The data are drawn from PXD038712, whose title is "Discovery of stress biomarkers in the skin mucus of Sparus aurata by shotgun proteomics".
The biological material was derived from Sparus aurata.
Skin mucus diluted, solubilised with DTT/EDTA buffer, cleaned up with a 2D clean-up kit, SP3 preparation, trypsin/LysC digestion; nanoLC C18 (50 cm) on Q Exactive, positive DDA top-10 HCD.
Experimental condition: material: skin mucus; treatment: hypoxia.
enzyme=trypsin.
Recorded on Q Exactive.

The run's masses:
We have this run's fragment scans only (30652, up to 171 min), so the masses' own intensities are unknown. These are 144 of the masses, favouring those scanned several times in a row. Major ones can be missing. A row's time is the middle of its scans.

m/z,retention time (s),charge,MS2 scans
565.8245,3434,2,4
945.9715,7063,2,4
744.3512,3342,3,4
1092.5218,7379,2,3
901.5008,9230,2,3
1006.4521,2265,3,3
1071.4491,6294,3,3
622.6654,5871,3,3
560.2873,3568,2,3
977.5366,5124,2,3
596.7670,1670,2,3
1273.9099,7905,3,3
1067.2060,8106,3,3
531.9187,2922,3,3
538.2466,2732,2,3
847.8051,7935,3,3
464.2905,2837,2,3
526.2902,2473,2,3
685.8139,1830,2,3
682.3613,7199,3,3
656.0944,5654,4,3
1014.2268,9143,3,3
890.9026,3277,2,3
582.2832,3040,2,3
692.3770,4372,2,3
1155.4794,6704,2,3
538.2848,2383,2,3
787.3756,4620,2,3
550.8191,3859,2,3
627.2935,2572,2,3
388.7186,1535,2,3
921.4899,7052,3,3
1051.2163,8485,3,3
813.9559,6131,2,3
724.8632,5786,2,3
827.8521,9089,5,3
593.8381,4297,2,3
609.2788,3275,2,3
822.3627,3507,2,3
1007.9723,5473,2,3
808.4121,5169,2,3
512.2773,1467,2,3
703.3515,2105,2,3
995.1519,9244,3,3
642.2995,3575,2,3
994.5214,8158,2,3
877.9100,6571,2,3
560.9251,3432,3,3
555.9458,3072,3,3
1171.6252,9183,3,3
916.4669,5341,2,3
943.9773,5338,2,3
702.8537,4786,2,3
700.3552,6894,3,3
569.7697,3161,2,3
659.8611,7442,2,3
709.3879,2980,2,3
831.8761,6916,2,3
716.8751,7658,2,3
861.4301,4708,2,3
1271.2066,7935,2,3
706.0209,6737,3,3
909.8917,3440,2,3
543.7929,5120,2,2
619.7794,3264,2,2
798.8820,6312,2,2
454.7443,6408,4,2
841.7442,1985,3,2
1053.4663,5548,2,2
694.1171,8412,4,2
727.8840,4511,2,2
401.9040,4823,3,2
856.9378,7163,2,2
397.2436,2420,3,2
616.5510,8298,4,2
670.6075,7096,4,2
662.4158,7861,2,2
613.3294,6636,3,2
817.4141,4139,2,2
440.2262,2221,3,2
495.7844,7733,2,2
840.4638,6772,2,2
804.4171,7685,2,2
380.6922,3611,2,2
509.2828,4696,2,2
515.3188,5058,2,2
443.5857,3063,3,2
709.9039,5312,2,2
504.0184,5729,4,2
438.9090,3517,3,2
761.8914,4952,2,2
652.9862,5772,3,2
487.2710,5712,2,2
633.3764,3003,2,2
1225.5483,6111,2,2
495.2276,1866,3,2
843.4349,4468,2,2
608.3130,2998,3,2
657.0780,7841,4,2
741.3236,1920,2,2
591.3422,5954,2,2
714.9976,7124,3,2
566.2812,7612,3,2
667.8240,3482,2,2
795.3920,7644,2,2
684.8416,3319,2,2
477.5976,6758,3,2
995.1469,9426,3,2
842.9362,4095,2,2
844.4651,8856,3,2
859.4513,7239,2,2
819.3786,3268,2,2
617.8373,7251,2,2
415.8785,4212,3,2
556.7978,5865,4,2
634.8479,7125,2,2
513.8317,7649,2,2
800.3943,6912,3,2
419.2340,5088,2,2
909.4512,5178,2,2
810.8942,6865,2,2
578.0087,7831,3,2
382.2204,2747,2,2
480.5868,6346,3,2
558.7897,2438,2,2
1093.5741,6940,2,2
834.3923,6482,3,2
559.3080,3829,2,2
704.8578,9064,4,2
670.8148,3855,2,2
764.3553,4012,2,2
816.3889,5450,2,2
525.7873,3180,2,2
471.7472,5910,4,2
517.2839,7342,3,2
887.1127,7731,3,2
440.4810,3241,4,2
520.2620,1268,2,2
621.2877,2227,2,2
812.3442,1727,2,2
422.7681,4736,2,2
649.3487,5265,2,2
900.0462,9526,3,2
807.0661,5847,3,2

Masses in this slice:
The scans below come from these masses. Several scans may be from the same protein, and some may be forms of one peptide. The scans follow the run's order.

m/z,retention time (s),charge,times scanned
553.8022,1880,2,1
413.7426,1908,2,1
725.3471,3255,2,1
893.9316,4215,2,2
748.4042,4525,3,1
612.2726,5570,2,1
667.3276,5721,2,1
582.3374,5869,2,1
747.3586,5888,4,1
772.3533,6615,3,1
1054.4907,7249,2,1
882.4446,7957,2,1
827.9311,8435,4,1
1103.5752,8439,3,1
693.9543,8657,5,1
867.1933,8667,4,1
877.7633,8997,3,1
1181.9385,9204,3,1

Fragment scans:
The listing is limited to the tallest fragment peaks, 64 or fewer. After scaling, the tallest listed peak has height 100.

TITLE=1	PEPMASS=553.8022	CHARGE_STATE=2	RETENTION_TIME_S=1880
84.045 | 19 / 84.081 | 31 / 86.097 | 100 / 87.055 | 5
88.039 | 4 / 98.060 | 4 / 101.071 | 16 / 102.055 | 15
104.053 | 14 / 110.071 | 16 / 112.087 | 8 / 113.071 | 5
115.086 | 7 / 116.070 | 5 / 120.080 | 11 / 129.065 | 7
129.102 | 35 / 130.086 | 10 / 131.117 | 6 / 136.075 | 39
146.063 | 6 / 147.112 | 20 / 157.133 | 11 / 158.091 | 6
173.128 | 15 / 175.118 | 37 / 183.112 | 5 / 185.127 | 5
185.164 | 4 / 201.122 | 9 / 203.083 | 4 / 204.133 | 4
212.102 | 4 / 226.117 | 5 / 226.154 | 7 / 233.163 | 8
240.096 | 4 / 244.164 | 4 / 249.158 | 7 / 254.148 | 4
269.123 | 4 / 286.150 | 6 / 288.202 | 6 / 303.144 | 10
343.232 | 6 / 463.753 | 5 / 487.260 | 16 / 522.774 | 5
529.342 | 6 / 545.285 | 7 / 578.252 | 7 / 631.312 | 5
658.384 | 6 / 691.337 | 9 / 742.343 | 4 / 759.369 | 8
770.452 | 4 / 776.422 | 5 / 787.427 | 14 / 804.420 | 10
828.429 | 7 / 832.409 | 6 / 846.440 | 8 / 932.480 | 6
Proposed peptide: YREELIQR - high
Protein: PYD and CARD domain containing (LOC115567534, A0A671Y652)
Peak identities: y1 (175.118), y4 (529.342), y5 (658.384), y6 (787.427), b4 (578.252), b5 (691.337), b6 (804.420), b7 (932.480), y1-NH3 (158.091), y2-NH3 (286.150), y7-NH3 2+ (463.753), b2-NH3 (303.144), a6 (776.422), precursor-NH3 2+ (545.285), Imm-E-H2O (84.045), Imm-L/I (86.097), Imm-Q (101.071), Imm-E (102.055), Imm-R-NH3 (112.087), Imm-Y (136.075)

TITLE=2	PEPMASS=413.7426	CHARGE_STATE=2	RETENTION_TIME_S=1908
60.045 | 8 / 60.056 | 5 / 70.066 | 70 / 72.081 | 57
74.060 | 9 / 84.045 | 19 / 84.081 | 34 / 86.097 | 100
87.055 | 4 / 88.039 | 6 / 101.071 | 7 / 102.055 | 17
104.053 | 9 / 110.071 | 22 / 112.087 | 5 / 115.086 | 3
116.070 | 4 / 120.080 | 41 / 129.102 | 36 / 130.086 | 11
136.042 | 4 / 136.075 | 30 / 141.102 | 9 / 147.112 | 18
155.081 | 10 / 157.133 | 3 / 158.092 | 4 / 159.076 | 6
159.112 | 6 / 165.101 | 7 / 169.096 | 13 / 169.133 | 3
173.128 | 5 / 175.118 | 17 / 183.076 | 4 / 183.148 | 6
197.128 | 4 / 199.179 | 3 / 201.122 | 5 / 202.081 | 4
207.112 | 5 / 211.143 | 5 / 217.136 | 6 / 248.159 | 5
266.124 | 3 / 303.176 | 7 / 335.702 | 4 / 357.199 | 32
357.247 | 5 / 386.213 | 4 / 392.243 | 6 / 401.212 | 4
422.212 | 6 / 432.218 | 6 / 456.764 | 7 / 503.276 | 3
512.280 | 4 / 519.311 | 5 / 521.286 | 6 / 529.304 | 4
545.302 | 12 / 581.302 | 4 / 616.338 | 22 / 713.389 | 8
Proposed peptide: LPAIEQR - high
Protein: Spectrin beta chain (SPTBN2, A0A671YL46)
Peak identities: y1 (175.118), y2 (303.176), y3 (432.218), y4 (545.302), y5 (616.338), y6 (713.389), y6 2+ (357.199), b2 (211.143), y1-NH3 (158.092), a2 (183.148), Imm-P (70.066), Imm-E-H2O (84.045), Imm-L/I (86.097), Imm-Q (101.071), Imm-E (102.055), Imm-R-NH3 (112.087)

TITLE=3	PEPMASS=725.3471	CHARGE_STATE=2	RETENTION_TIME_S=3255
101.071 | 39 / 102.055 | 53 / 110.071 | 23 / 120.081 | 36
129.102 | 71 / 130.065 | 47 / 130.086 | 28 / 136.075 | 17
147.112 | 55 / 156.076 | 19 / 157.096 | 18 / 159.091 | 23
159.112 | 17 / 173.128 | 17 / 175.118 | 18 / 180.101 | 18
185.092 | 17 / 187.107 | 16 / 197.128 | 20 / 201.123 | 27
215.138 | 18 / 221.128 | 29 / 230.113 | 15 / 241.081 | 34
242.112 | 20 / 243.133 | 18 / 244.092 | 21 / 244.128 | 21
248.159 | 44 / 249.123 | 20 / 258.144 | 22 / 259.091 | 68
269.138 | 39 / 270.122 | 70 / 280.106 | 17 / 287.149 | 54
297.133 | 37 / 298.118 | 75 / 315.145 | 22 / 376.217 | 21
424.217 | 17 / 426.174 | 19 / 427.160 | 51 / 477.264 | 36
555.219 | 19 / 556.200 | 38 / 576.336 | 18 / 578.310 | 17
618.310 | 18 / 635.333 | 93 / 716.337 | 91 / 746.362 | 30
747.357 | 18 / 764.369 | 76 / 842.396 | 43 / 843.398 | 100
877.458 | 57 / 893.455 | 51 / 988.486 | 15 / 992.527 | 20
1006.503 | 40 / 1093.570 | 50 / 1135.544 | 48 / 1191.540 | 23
Proposed peptide: QWEELEGTTQTK - high
Protein: Spectrin beta chain (SPTBN2, A0A671YL46)
Peak identities: y1 (147.112), y2 (248.159), y3 (376.217), y4 (477.264), y5 (578.310), y6 (635.333), y7 (764.369), y8 (877.458), y9 (1006.503), y10 (1135.544), b2 (315.145), y1-H2O (129.102), y1-NH3 (130.086), y6-NH3 (618.310), y7-H2O (746.362), y9-H2O (988.486), b2-H2O (297.133), b2-NH3 (298.118), b3-H2O (426.174), b3-NH3 (427.160), b4-H2O (555.219), b4-NH3 (556.200), a1 (101.071), a2 (287.149), precursor-H2O 2+ (716.337), internal-EL-CO (215.138), internal-TQ (230.113), internal-EE-H2O (241.081), internal-EL (243.133), internal-EE (259.091), Imm-E (102.055), Imm-W (159.091)

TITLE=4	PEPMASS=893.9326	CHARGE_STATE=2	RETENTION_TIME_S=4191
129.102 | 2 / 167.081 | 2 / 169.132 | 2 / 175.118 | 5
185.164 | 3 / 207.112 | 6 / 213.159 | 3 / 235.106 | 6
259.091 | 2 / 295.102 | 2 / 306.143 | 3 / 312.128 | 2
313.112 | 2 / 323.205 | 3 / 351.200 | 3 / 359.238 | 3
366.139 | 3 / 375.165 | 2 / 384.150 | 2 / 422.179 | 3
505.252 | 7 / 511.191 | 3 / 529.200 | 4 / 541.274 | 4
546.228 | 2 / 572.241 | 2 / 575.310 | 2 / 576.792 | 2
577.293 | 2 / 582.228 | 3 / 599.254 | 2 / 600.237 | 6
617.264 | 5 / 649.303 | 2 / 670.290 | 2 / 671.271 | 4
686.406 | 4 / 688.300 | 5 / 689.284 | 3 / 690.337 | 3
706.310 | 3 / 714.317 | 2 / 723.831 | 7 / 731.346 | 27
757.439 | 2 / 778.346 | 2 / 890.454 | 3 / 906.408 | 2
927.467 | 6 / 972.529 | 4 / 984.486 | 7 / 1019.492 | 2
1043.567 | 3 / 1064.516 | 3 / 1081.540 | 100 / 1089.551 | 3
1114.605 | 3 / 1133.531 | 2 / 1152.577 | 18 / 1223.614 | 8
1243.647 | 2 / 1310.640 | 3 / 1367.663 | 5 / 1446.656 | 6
Proposed peptide: SFANGSAAPGPVPEGC(cam)IR - high
Protein: Glutathione S-transferase omega (GSTO1, A0A671WJM6)
Peak identities: y1 (175.118), y4 (505.252), y6 (731.346), y8 (927.467), y9 (984.486), y10 (1081.540), y10 2+ (541.274), y11 (1152.577), y11 2+ (576.792), y12 (1223.614), y13 (1310.640), y14 (1367.663), b2 (235.106), b3 (306.143), b8 (706.310), y6-NH3 (714.317), y10-NH3 (1064.516), b6-H2O (546.228), b7-H2O (617.264), b8-H2O (688.300), b8-NH3 (689.284), a2 (207.112), internal-PGPV (351.200), internal-PGPVPE (577.293)

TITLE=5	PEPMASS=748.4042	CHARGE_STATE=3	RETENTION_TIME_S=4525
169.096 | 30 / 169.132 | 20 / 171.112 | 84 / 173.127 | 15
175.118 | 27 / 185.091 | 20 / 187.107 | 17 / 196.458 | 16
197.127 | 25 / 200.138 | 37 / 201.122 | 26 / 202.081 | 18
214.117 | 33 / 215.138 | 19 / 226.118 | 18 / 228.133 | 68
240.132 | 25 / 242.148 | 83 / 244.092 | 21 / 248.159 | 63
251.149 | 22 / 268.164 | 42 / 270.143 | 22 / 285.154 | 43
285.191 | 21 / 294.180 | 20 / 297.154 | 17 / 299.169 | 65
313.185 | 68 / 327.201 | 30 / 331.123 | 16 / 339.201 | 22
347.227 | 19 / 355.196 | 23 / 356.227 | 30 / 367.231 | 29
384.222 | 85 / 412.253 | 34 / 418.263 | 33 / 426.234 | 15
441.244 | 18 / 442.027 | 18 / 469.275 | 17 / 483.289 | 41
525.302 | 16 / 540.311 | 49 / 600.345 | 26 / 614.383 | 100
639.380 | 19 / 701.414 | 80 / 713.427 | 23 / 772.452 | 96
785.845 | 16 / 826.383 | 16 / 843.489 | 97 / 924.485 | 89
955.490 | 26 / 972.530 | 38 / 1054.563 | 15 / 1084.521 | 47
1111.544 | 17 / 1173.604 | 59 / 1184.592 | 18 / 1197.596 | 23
Proposed peptide: AVAAAVGVSGTSVSNEAASPVAVTK - high
Protein: Sp1 transcription factor (SP1, A0A671Y697)
Peak identities: y2 (248.159), y3 (347.227), y4 (418.263), y6 (614.383), y7 (701.414), y8 (772.452), y9 (843.489), y10 (972.530), y12 (1173.604), b2 (171.112), b3 (242.148), b4 (313.185), b5 (384.222), b6 (483.289), b7 (540.311), b8 (639.380), y4-NH3 2+ (201.122), a4 (285.191), a5 (356.227), internal-VS-H2O (169.096), internal-PV-CO (169.132), internal-SP (185.091), internal-VS (187.107), internal-PV (197.127), internal-SN (202.081), internal-AAA (214.117), internal-AVG (228.133), internal-NE (244.092), internal-PVA (268.164), internal-AAVG (299.169), internal-AVGV (327.201), internal-SNE (331.123), internal-ASPV (355.196), internal-PVAV (367.231)

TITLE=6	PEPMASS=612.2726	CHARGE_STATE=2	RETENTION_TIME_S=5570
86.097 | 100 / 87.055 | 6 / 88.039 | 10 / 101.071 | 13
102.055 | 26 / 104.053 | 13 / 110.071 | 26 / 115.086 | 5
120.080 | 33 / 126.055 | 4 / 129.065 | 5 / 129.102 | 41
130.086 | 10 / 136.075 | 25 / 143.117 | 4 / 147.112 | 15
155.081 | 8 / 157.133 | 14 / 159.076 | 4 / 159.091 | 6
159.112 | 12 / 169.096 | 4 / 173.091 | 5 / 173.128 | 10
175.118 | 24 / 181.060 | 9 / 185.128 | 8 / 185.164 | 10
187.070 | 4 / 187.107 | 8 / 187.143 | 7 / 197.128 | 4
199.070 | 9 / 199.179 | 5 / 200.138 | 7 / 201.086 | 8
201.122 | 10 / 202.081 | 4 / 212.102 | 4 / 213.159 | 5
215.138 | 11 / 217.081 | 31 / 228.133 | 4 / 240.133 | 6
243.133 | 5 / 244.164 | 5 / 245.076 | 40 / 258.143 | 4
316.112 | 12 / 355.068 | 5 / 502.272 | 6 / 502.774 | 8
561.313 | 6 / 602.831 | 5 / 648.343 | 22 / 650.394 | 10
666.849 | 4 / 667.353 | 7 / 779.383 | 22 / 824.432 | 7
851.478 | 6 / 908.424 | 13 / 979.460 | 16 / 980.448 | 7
Proposed peptide: DEAEMSSWIR - high
Protein: Spectrin beta chain (SPTBN2, A0A671YL46)
Peak identities: y1 (175.118), y4 (561.313), y5 (648.343), y6 (779.383), y7 (908.424), y8 (979.460), b2 (245.076), b3 (316.112), a1 (88.039), a2 (217.081), internal-EA-CO (173.091), internal-EA (201.086), Imm-L/I (86.097), Imm-E (102.055), Imm-M (104.053), Imm-W (159.091)

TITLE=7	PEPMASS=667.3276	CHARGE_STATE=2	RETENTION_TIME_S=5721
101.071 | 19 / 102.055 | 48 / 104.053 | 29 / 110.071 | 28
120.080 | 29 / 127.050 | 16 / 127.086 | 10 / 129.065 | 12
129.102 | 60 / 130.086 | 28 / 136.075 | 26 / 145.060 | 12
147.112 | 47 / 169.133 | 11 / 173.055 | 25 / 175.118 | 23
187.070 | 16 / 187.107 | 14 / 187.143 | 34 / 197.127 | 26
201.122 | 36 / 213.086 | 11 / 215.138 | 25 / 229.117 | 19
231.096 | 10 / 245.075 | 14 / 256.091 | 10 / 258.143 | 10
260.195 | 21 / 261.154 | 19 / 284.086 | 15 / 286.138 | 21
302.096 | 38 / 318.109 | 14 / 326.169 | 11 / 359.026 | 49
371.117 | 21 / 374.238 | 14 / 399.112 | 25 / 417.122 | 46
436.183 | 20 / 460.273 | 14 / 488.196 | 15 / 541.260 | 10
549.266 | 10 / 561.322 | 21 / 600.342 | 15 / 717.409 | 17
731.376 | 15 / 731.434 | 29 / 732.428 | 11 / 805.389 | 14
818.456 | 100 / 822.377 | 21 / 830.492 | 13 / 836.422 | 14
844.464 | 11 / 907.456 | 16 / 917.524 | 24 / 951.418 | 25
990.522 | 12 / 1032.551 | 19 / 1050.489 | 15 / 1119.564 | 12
Proposed peptide: N(deam)GEDVSGLTAELK - high
Protein: Glutathione S-transferase omega (GSTO1, A0A671WJM6)
Peak identities: y1 (147.112), y2 (260.195), y4 (460.273), y5 (561.322), y8 (818.456), y9 (917.524), y10 (1032.551), b2 (173.055), b3 (302.096), b4 (417.122), y1-H2O (129.102), y1-NH3 (130.086), b3-H2O (284.086), b4-H2O (399.112), a2 (145.060), internal-SGL (258.143), Imm-E (102.055)

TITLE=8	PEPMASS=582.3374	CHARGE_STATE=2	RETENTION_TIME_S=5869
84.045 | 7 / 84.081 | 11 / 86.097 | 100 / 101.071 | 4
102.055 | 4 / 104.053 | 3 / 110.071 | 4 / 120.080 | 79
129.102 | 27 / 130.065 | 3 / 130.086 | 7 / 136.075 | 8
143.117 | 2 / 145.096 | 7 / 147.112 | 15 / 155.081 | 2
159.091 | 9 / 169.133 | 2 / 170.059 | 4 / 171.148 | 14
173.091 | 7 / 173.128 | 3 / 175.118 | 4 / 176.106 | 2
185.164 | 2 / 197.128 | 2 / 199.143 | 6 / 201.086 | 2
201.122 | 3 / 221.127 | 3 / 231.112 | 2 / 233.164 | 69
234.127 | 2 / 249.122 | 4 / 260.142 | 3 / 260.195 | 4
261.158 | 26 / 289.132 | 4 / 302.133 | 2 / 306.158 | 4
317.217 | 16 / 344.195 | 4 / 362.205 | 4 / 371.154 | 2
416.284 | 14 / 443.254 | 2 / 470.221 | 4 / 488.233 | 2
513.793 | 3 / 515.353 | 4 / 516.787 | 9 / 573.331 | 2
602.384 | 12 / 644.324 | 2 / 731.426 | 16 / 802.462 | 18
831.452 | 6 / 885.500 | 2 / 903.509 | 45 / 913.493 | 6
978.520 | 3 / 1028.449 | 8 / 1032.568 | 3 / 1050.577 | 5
Proposed peptide: LFTAESVVGLK - high
Protein: Coatomer subunit delta (ARCN1, A0A671UKN7)
Peak identities: y1 (147.112), y2 (260.195), y3 (317.217), y4 (416.284), y5 (515.353), y6 (602.384), y7 (731.426), y8 (802.462), y9 (903.509), y10 (1050.577), b2 (261.158), b3 (362.205), y1-H2O (129.102), y1-NH3 (130.086), y9-H2O (885.500), y9-H2O 2+ (443.254), y10-H2O (1032.568), y10-H2O 2+ (516.787), b3-H2O (344.195), a2 (233.164), precursor-H2O 2+ (573.331), internal-TA-CO (145.096), internal-TA-H2O (155.081), internal-VV-CO (171.148), internal-TA (173.091), internal-VV (199.143), internal-AE (201.086), internal-FT-CO (221.127), internal-FT-H2O (231.112), internal-FT (249.122), internal-TAE (302.133), Imm-E-H2O (84.045), Imm-K-NH3 (84.081), Imm-L/I (86.097), Imm-E (102.055), Imm-F (120.080)

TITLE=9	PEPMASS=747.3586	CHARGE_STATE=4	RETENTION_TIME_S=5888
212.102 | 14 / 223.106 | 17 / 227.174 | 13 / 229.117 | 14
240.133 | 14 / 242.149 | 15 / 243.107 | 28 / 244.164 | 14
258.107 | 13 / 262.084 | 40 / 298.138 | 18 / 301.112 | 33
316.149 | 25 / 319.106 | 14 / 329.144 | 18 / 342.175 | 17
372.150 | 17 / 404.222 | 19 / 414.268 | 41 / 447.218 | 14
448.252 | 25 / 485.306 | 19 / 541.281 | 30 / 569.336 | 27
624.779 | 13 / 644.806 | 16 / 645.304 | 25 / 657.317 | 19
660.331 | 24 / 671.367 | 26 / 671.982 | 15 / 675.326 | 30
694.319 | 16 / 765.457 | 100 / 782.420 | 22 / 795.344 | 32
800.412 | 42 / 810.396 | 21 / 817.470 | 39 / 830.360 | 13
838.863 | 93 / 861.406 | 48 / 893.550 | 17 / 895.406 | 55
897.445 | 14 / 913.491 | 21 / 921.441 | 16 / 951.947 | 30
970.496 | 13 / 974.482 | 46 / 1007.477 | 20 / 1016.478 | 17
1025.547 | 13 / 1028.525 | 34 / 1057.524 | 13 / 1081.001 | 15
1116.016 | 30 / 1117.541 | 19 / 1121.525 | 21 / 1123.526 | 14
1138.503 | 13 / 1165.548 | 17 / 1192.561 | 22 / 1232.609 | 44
Proposed peptide: VTDVNQVAEQLLSSDSC(cam)DKDQIHQTR - high
Protein: Spectrin beta chain (SPTBN2, A0A671YL46)
Peak identities: y3 (404.222), y4 (541.281), y6 (782.420), y7 (897.445), y8 (1025.547), y11 2+ (694.319), y13 2+ (795.344), y14 2+ (838.863), y15 2+ (895.406), y16 2+ (951.947), y19 2+ (1116.016), y20 2+ (1165.548), b3 (316.149), b6 (657.317), b3-H2O (298.138), b8-NH3 (810.396), internal-DVN (329.144), internal-VNQ (342.175)

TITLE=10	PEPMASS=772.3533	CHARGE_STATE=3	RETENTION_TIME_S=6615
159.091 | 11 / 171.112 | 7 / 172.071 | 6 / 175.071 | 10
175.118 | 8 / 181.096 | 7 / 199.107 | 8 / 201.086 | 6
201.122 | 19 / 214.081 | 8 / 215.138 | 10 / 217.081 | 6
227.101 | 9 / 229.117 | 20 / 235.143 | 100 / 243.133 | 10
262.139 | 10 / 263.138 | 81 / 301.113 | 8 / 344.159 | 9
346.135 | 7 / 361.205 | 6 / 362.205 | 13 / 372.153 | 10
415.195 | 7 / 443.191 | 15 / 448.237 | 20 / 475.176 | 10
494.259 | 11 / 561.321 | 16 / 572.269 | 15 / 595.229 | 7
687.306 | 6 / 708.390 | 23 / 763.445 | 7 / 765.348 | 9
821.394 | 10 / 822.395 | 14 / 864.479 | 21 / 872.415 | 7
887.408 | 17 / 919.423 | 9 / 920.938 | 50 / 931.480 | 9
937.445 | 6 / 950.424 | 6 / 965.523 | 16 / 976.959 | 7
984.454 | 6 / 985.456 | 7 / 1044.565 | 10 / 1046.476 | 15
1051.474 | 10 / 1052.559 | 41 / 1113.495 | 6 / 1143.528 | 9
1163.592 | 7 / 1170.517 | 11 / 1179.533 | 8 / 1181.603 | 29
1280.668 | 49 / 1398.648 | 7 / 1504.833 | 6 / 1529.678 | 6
Proposed peptide: SSGNEPTLMEDEFDRLPSYK - fairly high
Protein: Receptor-type tyrosine-protein phosphatase C (ptprc, A0A671Y4P1)
Peak identities: y3 2+ (199.107), y4 (494.259), y6 (763.445), y11 (1398.648), y12 (1529.678), y12 2+ (765.348), y14 2+ (872.415), y15 2+ (920.938), y16 2+ (985.456), b2 (175.071), b4 (346.135), b5 (475.176), b3-H2O (214.081)
Probably co-isolated: YVVESTGVFLSVDK (2+), giving y2 (262.139), b2 (263.138), y3 (361.205), b3 (362.205), y4 (448.237), y5 (561.321), y6 (708.390), y8 (864.479), y9 (965.523), y10 (1052.559), y11 (1181.603), y12 (1280.668)

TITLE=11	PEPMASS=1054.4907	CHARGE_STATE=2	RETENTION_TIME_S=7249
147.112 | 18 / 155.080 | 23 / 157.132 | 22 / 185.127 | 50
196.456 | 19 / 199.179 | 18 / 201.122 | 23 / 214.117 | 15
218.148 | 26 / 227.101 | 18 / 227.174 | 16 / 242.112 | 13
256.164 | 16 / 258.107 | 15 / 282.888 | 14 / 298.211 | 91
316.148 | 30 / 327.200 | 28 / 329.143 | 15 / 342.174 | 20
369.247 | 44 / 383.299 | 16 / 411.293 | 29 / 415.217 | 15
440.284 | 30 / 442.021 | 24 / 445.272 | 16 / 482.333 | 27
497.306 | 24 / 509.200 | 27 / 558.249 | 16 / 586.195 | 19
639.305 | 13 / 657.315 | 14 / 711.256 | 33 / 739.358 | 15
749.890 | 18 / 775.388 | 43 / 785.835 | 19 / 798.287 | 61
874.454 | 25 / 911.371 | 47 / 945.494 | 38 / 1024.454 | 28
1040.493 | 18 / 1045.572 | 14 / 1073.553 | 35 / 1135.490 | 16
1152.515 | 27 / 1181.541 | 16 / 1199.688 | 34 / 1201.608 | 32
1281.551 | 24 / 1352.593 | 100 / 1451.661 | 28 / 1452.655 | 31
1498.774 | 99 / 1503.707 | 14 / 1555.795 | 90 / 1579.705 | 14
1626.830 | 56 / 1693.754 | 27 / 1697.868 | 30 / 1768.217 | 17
Relative to scan 9, the neutral mass is about 878.44 Da lighter. Recurring here: scan 9's b3 and b6. Moved by the same mass: scan 9's y8 to 147.112 (y1 here).
Proposed peptide: VTDVNQVAEQLLSSDSC(cam)DK - high
Protein: Spectrin beta chain (SPTBN2, A0A671YL46)
Peak identities: y1 (147.112), y4 (509.200), y6 (711.256), y7 (798.287), y8 (911.371), y9 (1024.454), y10 (1152.515), y11 (1281.551), y12 (1352.593), y13 (1451.661), y14 (1579.705), y15 (1693.754), b2 (201.122), b3 (316.148), b4 (415.217), b6 (657.315), y10-NH3 (1135.490), b6-H2O (639.305), b7-NH3 (739.358), internal-DVN (329.143), internal-VNQ (342.174), y13 M+1 (1452.655)

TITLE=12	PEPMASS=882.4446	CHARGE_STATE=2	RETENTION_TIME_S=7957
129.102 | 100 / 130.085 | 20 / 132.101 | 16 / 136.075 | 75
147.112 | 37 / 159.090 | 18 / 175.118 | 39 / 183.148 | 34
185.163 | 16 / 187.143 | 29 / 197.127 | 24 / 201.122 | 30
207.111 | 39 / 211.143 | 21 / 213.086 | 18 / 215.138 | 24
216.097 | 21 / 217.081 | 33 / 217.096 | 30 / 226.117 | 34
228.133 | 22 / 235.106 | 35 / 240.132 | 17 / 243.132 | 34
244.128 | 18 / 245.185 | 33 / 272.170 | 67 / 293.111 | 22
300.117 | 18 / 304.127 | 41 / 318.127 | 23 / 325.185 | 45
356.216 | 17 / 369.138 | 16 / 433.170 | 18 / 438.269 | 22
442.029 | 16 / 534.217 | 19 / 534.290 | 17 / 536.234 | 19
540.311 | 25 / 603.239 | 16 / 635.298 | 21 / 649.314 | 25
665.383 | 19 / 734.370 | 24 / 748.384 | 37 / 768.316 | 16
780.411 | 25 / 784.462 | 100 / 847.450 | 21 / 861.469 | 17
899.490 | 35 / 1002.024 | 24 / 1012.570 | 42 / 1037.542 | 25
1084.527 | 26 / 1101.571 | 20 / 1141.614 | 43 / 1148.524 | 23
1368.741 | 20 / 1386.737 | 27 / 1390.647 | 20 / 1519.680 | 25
Proposed peptide: FSSETSFVVDKYEIL - fairly high
Protein: Coatomer subunit delta (ARCN1, A0A671UKN7)
Peak identities: y1 (132.101), y2 (245.185), y5 (665.383), y6 (780.411), b2 (235.106), b12 (1390.647), b13 (1519.680), y3-H2O (356.216), y7-H2O (861.469), b2-H2O (217.096), b3-H2O (304.127), b4-H2O (433.170), b5-H2O (534.217), b7-H2O (768.316), a2 (207.111), internal-SET-H2O (300.117), internal-SET (318.127), internal-KYEI (534.290), internal-DKYE (536.234), Imm-Y (136.075)

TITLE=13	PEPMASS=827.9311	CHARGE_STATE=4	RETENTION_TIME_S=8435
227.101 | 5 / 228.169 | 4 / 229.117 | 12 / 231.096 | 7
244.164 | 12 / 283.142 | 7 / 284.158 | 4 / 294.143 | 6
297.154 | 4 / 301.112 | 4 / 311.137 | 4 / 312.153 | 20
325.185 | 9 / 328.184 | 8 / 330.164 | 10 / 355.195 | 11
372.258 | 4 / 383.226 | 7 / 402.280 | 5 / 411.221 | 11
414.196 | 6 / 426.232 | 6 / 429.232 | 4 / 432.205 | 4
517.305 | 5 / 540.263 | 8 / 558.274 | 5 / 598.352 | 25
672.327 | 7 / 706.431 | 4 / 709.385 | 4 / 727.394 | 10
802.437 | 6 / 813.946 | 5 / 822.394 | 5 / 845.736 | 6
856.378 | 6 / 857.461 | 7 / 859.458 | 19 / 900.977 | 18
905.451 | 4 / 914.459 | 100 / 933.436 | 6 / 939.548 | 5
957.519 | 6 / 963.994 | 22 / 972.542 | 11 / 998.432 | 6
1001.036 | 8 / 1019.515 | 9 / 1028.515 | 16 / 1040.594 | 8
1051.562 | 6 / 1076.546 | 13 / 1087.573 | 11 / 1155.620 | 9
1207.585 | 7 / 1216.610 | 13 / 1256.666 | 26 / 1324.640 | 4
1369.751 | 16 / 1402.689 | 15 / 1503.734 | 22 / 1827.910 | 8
Proposed peptide: KVPAFGGFGSAGMTSISSGSIITDTIVEPEKPK - high
Protein: Coatomer subunit delta (ARCN1, A0A671UKN7)
Peak identities: y2 (244.164), y3 (372.258), y5 (598.352), y6 (727.394), y8 (939.548), y9 (1040.594), y10 (1155.620), y11 (1256.666), y12 (1369.751), y15 2+ (813.946), y16 2+ (857.461), y17 2+ (900.977), y18 2+ (957.519), y19 2+ (1001.036), y20 2+ (1051.562), b2 (228.169), b11 (1019.515), b12 (1076.546), b13 (1207.585), y6-H2O (709.385), y6-H2O 2+ (355.195)
Probably co-isolated: ETVVEVPNITWEDIGGLDDVKR (3+), giving b2 (231.096), b3 (330.164), y3 (402.280), b4 (429.232), y4 (517.305), b5 (558.274), y7 (802.437), y8 (859.458), y9 (972.542), y10 (1087.573), y11 (1216.610), y12 (1402.689), y13 (1503.734), y16 (1827.910)

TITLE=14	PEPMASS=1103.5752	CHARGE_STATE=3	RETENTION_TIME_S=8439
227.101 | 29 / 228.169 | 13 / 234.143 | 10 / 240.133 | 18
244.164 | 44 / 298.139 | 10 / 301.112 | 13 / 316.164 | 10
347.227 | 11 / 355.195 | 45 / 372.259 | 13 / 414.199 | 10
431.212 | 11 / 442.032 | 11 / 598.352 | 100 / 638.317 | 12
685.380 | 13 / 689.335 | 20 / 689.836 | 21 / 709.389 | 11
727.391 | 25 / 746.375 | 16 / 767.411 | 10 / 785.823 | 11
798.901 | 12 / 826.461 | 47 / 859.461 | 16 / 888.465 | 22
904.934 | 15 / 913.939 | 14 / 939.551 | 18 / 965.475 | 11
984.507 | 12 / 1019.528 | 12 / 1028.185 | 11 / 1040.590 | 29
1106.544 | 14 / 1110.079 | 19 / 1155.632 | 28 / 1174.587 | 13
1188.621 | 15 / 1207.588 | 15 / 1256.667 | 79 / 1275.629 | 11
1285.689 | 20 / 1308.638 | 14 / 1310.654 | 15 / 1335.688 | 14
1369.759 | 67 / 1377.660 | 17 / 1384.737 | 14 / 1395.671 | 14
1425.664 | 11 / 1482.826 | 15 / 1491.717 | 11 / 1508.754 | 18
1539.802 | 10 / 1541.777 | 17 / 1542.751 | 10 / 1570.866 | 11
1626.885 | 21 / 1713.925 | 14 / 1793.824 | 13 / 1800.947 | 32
The same neutral mass as scan 13, at another charge and at about the same time. The peaks in common include scan 13's y3, y5, y6, y8, y9, y10, y11 and y12.
Proposed peptide: KVPAFGGFGSAGMTSISSGSIITDTIVEPEKPK - high
Protein: Coatomer subunit delta (ARCN1, A0A671UKN7)
Peak identities: y2 (244.164), y3 (372.259), y5 (598.352), y6 (727.391), y7 (826.461), y8 (939.551), y9 (1040.590), y10 (1155.632), y11 (1256.667), y12 (1369.759), y12 2+ (685.380), y13 (1482.826), y15 (1626.885), y16 (1713.925), y17 (1800.947), b2 (228.169), b11 (1019.528), b13 (1207.588), b14 (1308.638), b15 (1395.671), b16 (1508.754), b20 2+ (913.939), y6-H2O (709.389), y6-H2O 2+ (355.195), b15-H2O (1377.660), b15-H2O 2+ (689.335), b15-NH3 2+ (689.836), b16-NH3 (1491.717), b16-NH3 2+ (746.375), b20-H2O 2+ (904.934), internal-EP (227.101), internal-PAF (316.164), internal-ITDT (431.212)

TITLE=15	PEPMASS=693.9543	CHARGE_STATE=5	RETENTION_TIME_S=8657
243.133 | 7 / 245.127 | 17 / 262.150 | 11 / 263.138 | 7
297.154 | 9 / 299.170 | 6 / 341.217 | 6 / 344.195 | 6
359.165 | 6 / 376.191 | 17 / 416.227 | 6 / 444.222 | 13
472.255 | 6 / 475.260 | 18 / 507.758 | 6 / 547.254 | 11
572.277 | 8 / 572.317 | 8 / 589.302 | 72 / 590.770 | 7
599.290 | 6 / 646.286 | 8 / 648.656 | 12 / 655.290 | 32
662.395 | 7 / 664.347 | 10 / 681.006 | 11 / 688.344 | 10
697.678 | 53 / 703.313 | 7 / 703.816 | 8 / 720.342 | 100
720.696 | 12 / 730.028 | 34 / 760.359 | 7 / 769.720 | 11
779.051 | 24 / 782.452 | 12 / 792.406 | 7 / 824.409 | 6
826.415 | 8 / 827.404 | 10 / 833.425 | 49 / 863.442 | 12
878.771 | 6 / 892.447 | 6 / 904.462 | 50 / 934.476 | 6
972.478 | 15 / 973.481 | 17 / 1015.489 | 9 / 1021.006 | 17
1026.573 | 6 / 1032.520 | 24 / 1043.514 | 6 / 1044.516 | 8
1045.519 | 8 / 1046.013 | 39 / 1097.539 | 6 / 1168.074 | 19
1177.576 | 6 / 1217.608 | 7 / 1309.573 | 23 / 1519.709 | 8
Proposed peptide: YVAHQVEHESEPLKPGAAFPFVQALMNVNSR - high
Protein: 5'-nucleotidase, cytosolic IB b (LOC115574610, A0A671Y2P5)
Peak identities: y2 (262.150), y3 (376.191), y4 (475.260), y5 (589.302), y6 (720.342), y7 (833.425), y8 (904.462), y9 (1032.520), b2 (263.138), b5 (599.290), b7 (827.404), b9 2+ (547.254), b10 2+ (590.770), b11 (1309.573), b11 2+ (655.290), b12 2+ (703.816), b13 (1519.709), b13 2+ (760.359), b14 2+ (824.409), b18 2+ (972.478), b18 3+ (648.656), b19 2+ (1046.013), b19 3+ (697.678), b20 3+ (730.028), b21 2+ (1168.074), b21 3+ (779.051), b22 2+ (1217.608), y3-NH3 (359.165), y5-NH3 (572.277), y6-NH3 (703.313), y8-NH3 2+ (444.222), y9-NH3 (1015.489), y9-H2O 2+ (507.758), b2-H2O (245.127), b11-H2O 2+ (646.286), internal-PGAA (297.154), internal-VQA (299.170), internal-PFV (344.195), internal-PFVQ (472.255)

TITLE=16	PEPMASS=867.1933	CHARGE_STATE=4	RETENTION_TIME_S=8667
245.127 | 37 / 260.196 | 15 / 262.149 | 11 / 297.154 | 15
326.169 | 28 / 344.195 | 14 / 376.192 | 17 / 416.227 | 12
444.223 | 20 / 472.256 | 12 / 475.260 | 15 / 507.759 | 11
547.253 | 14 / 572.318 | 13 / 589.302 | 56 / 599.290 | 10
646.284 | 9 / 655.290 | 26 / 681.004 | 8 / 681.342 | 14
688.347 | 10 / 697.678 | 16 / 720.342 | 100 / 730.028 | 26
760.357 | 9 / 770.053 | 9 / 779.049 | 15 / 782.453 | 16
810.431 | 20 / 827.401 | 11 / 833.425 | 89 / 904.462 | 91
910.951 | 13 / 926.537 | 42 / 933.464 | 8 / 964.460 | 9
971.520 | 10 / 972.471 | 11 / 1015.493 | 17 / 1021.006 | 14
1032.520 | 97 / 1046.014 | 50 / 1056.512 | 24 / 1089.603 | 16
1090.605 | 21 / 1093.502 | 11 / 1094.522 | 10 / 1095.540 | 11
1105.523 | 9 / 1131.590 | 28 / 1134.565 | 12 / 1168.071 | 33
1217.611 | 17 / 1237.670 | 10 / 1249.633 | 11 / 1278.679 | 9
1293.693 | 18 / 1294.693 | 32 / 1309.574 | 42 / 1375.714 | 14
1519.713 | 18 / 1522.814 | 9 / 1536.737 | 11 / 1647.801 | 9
The same neutral mass as scan 15, in a different charge state and at about the same time. Shared peaks include scan 15's y2, y3, y4, y5, y6, y7, y8 and y9.
Proposed peptide: YVAHQVEHESEPLKPGAAFPFVQALMNVNSR - high
Protein: 5'-nucleotidase, cytosolic IB b (LOC115574610, A0A671Y2P5)
Peak identities: y2 (262.149), y3 (376.192), y4 (475.260), y5 (589.302), y6 (720.342), y7 (833.425), y8 (904.462), y9 (1032.520), y10 (1131.590), y12 (1375.714), b5 (599.290), b7 (827.401), b8 (964.460), b9 (1093.502), b9 2+ (547.253), b11 (1309.574), b11 2+ (655.290), b13 (1519.713), b13 2+ (760.357), b14 (1647.801), b18 2+ (972.471), b19 2+ (1046.014), b19 3+ (697.678), b20 3+ (730.028), b21 2+ (1168.071), b21 3+ (779.049), b22 2+ (1217.611), y8-NH3 2+ (444.223), y9-NH3 (1015.493), y9-H2O 2+ (507.759), b2-H2O (245.127), b11-H2O 2+ (646.284), internal-PGAA (297.154), internal-PFV (344.195), internal-PFVQ (472.256)

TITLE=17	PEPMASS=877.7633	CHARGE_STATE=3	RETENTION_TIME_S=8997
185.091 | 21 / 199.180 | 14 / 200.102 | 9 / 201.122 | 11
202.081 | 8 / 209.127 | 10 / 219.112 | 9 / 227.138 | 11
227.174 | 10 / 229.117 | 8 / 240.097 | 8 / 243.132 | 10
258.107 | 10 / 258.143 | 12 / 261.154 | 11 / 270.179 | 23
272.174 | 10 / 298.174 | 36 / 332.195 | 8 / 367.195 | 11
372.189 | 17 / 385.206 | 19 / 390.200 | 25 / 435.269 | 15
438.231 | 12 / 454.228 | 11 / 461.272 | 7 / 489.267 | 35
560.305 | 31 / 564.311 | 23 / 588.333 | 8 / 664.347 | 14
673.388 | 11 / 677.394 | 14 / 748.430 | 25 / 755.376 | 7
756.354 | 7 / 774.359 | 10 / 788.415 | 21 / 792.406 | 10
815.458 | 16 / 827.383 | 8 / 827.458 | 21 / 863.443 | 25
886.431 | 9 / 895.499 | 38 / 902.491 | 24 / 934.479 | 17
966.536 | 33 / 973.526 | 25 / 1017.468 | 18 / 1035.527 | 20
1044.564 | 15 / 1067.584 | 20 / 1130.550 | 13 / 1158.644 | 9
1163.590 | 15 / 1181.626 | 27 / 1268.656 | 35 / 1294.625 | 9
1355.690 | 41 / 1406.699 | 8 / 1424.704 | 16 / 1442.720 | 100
Proposed peptide: AFIAAQTPLPDTMADFWSMVYQK - low
Protein: Receptor-type tyrosine-protein phosphatase C (ptprc, A0A671Y4P1), if the peptide is right
Peak identities: y3 (438.231), y6 (755.376), b2 (219.112), b3 (332.195), y2-NH3 (258.143), b9-H2O (895.499)

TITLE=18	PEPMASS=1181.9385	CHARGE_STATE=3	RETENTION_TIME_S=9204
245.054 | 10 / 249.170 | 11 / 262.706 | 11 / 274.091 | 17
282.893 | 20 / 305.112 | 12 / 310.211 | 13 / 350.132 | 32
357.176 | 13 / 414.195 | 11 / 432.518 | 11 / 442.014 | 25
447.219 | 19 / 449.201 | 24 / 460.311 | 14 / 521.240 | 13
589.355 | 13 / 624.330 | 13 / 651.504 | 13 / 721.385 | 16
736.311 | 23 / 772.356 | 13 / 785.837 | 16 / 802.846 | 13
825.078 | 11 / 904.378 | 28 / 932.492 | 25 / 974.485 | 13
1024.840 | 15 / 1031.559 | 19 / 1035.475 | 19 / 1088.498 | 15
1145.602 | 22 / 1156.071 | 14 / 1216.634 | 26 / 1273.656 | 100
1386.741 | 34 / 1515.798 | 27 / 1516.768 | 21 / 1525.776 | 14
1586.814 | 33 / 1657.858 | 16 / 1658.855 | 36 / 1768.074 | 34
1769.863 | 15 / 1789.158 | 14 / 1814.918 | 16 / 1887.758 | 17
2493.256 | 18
Proposed peptide: DAYVAESWLAGQEPLVRAAELGANVDEVESLIK as its M+1 isotope - fairly high
Protein: Spectrin beta chain (SPTBN2, A0A671YL46)
Peak identities: y4 (460.311), y5 (589.355), y8 (932.492), y9 (1031.559), y10 (1145.602), y11 (1216.634), y12 (1273.656), y13 (1386.741), y14 (1515.798), y15 (1586.814), y16 (1657.858), b3 (350.132), b4 (449.201), b7 (736.311), b9 (1035.475), b8-H2O (904.378), b10-H2O (1088.498), internal-PLV (310.211), y16 M+1 (1658.855)

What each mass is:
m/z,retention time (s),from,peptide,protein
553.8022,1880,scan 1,YREELIQR,PYD and CARD domain containing (A0A671Y652)
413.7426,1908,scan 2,LPAIEQR,SPTBN2
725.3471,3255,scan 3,QWEELEGTTQTK,SPTBN2
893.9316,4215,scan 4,SFANGSAAPGPVPEGC(cam)IR,GSTO1
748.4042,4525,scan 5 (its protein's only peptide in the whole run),AVAAAVGVSGTSVSNEAASPVAVTK,SP1 (rests on one peptide)
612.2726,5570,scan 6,DEAEMSSWIR,SPTBN2
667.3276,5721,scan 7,N(deam)GEDVSGLTAELK,GSTO1
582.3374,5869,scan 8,LFTAESVVGLK,ARCN1
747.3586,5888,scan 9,VTDVNQVAEQLLSSDSC(cam)DKDQIHQTR,SPTBN2
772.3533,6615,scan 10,SSGNEPTLMEDEFDRLPSYK,ptprc
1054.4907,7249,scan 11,VTDVNQVAEQLLSSDSC(cam)DK,SPTBN2
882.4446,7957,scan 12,FSSETSFVVDKYEIL,ARCN1
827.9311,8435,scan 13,KVPAFGGFGSAGMTSISSGSIITDTIVEPEKPK,ARCN1
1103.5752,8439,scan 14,KVPAFGGFGSAGMTSISSGSIITDTIVEPEKPK,ARCN1
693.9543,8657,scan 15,YVAHQVEHESEPLKPGAAFPFVQALMNVNSR,"5'-nucleotidase, cytosolic IB b (A0A671Y2P5)"
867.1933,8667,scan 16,YVAHQVEHESEPLKPGAAFPFVQALMNVNSR,"5'-nucleotidase, cytosolic IB b (A0A671Y2P5)"
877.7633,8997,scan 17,AFIAAQTPLPDTMADFWSMVYQK (uncertain),"ptprc, if the peptide is right"
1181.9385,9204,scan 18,DAYVAESWLAGQEPLVRAAELGANVDEVESLIK as its M+1 isotope,SPTBN2

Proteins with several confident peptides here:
- Scans 2, 3, 6, 9, 11 and 18: 6 peptides of Spectrin beta chain (SPTBN2, A0A671YL46). These scans cover residues 827-833, 908-933, 1364-1375, 2027-2059 and 2307-2316 of its 2377 residues.
- Scans 4 and 7: 2 peptides of Glutathione S-transferase omega (GSTO1, A0A671WJM6). These scans cover residues 6-23 and 134-146 of its 239 residues.
- Scans 8, 12, 13 and 14: 3 peptides of Coatomer subunit delta (ARCN1, A0A671UKN7). These scans cover residues 191-223, 348-358 and 508-522 of its 522 residues.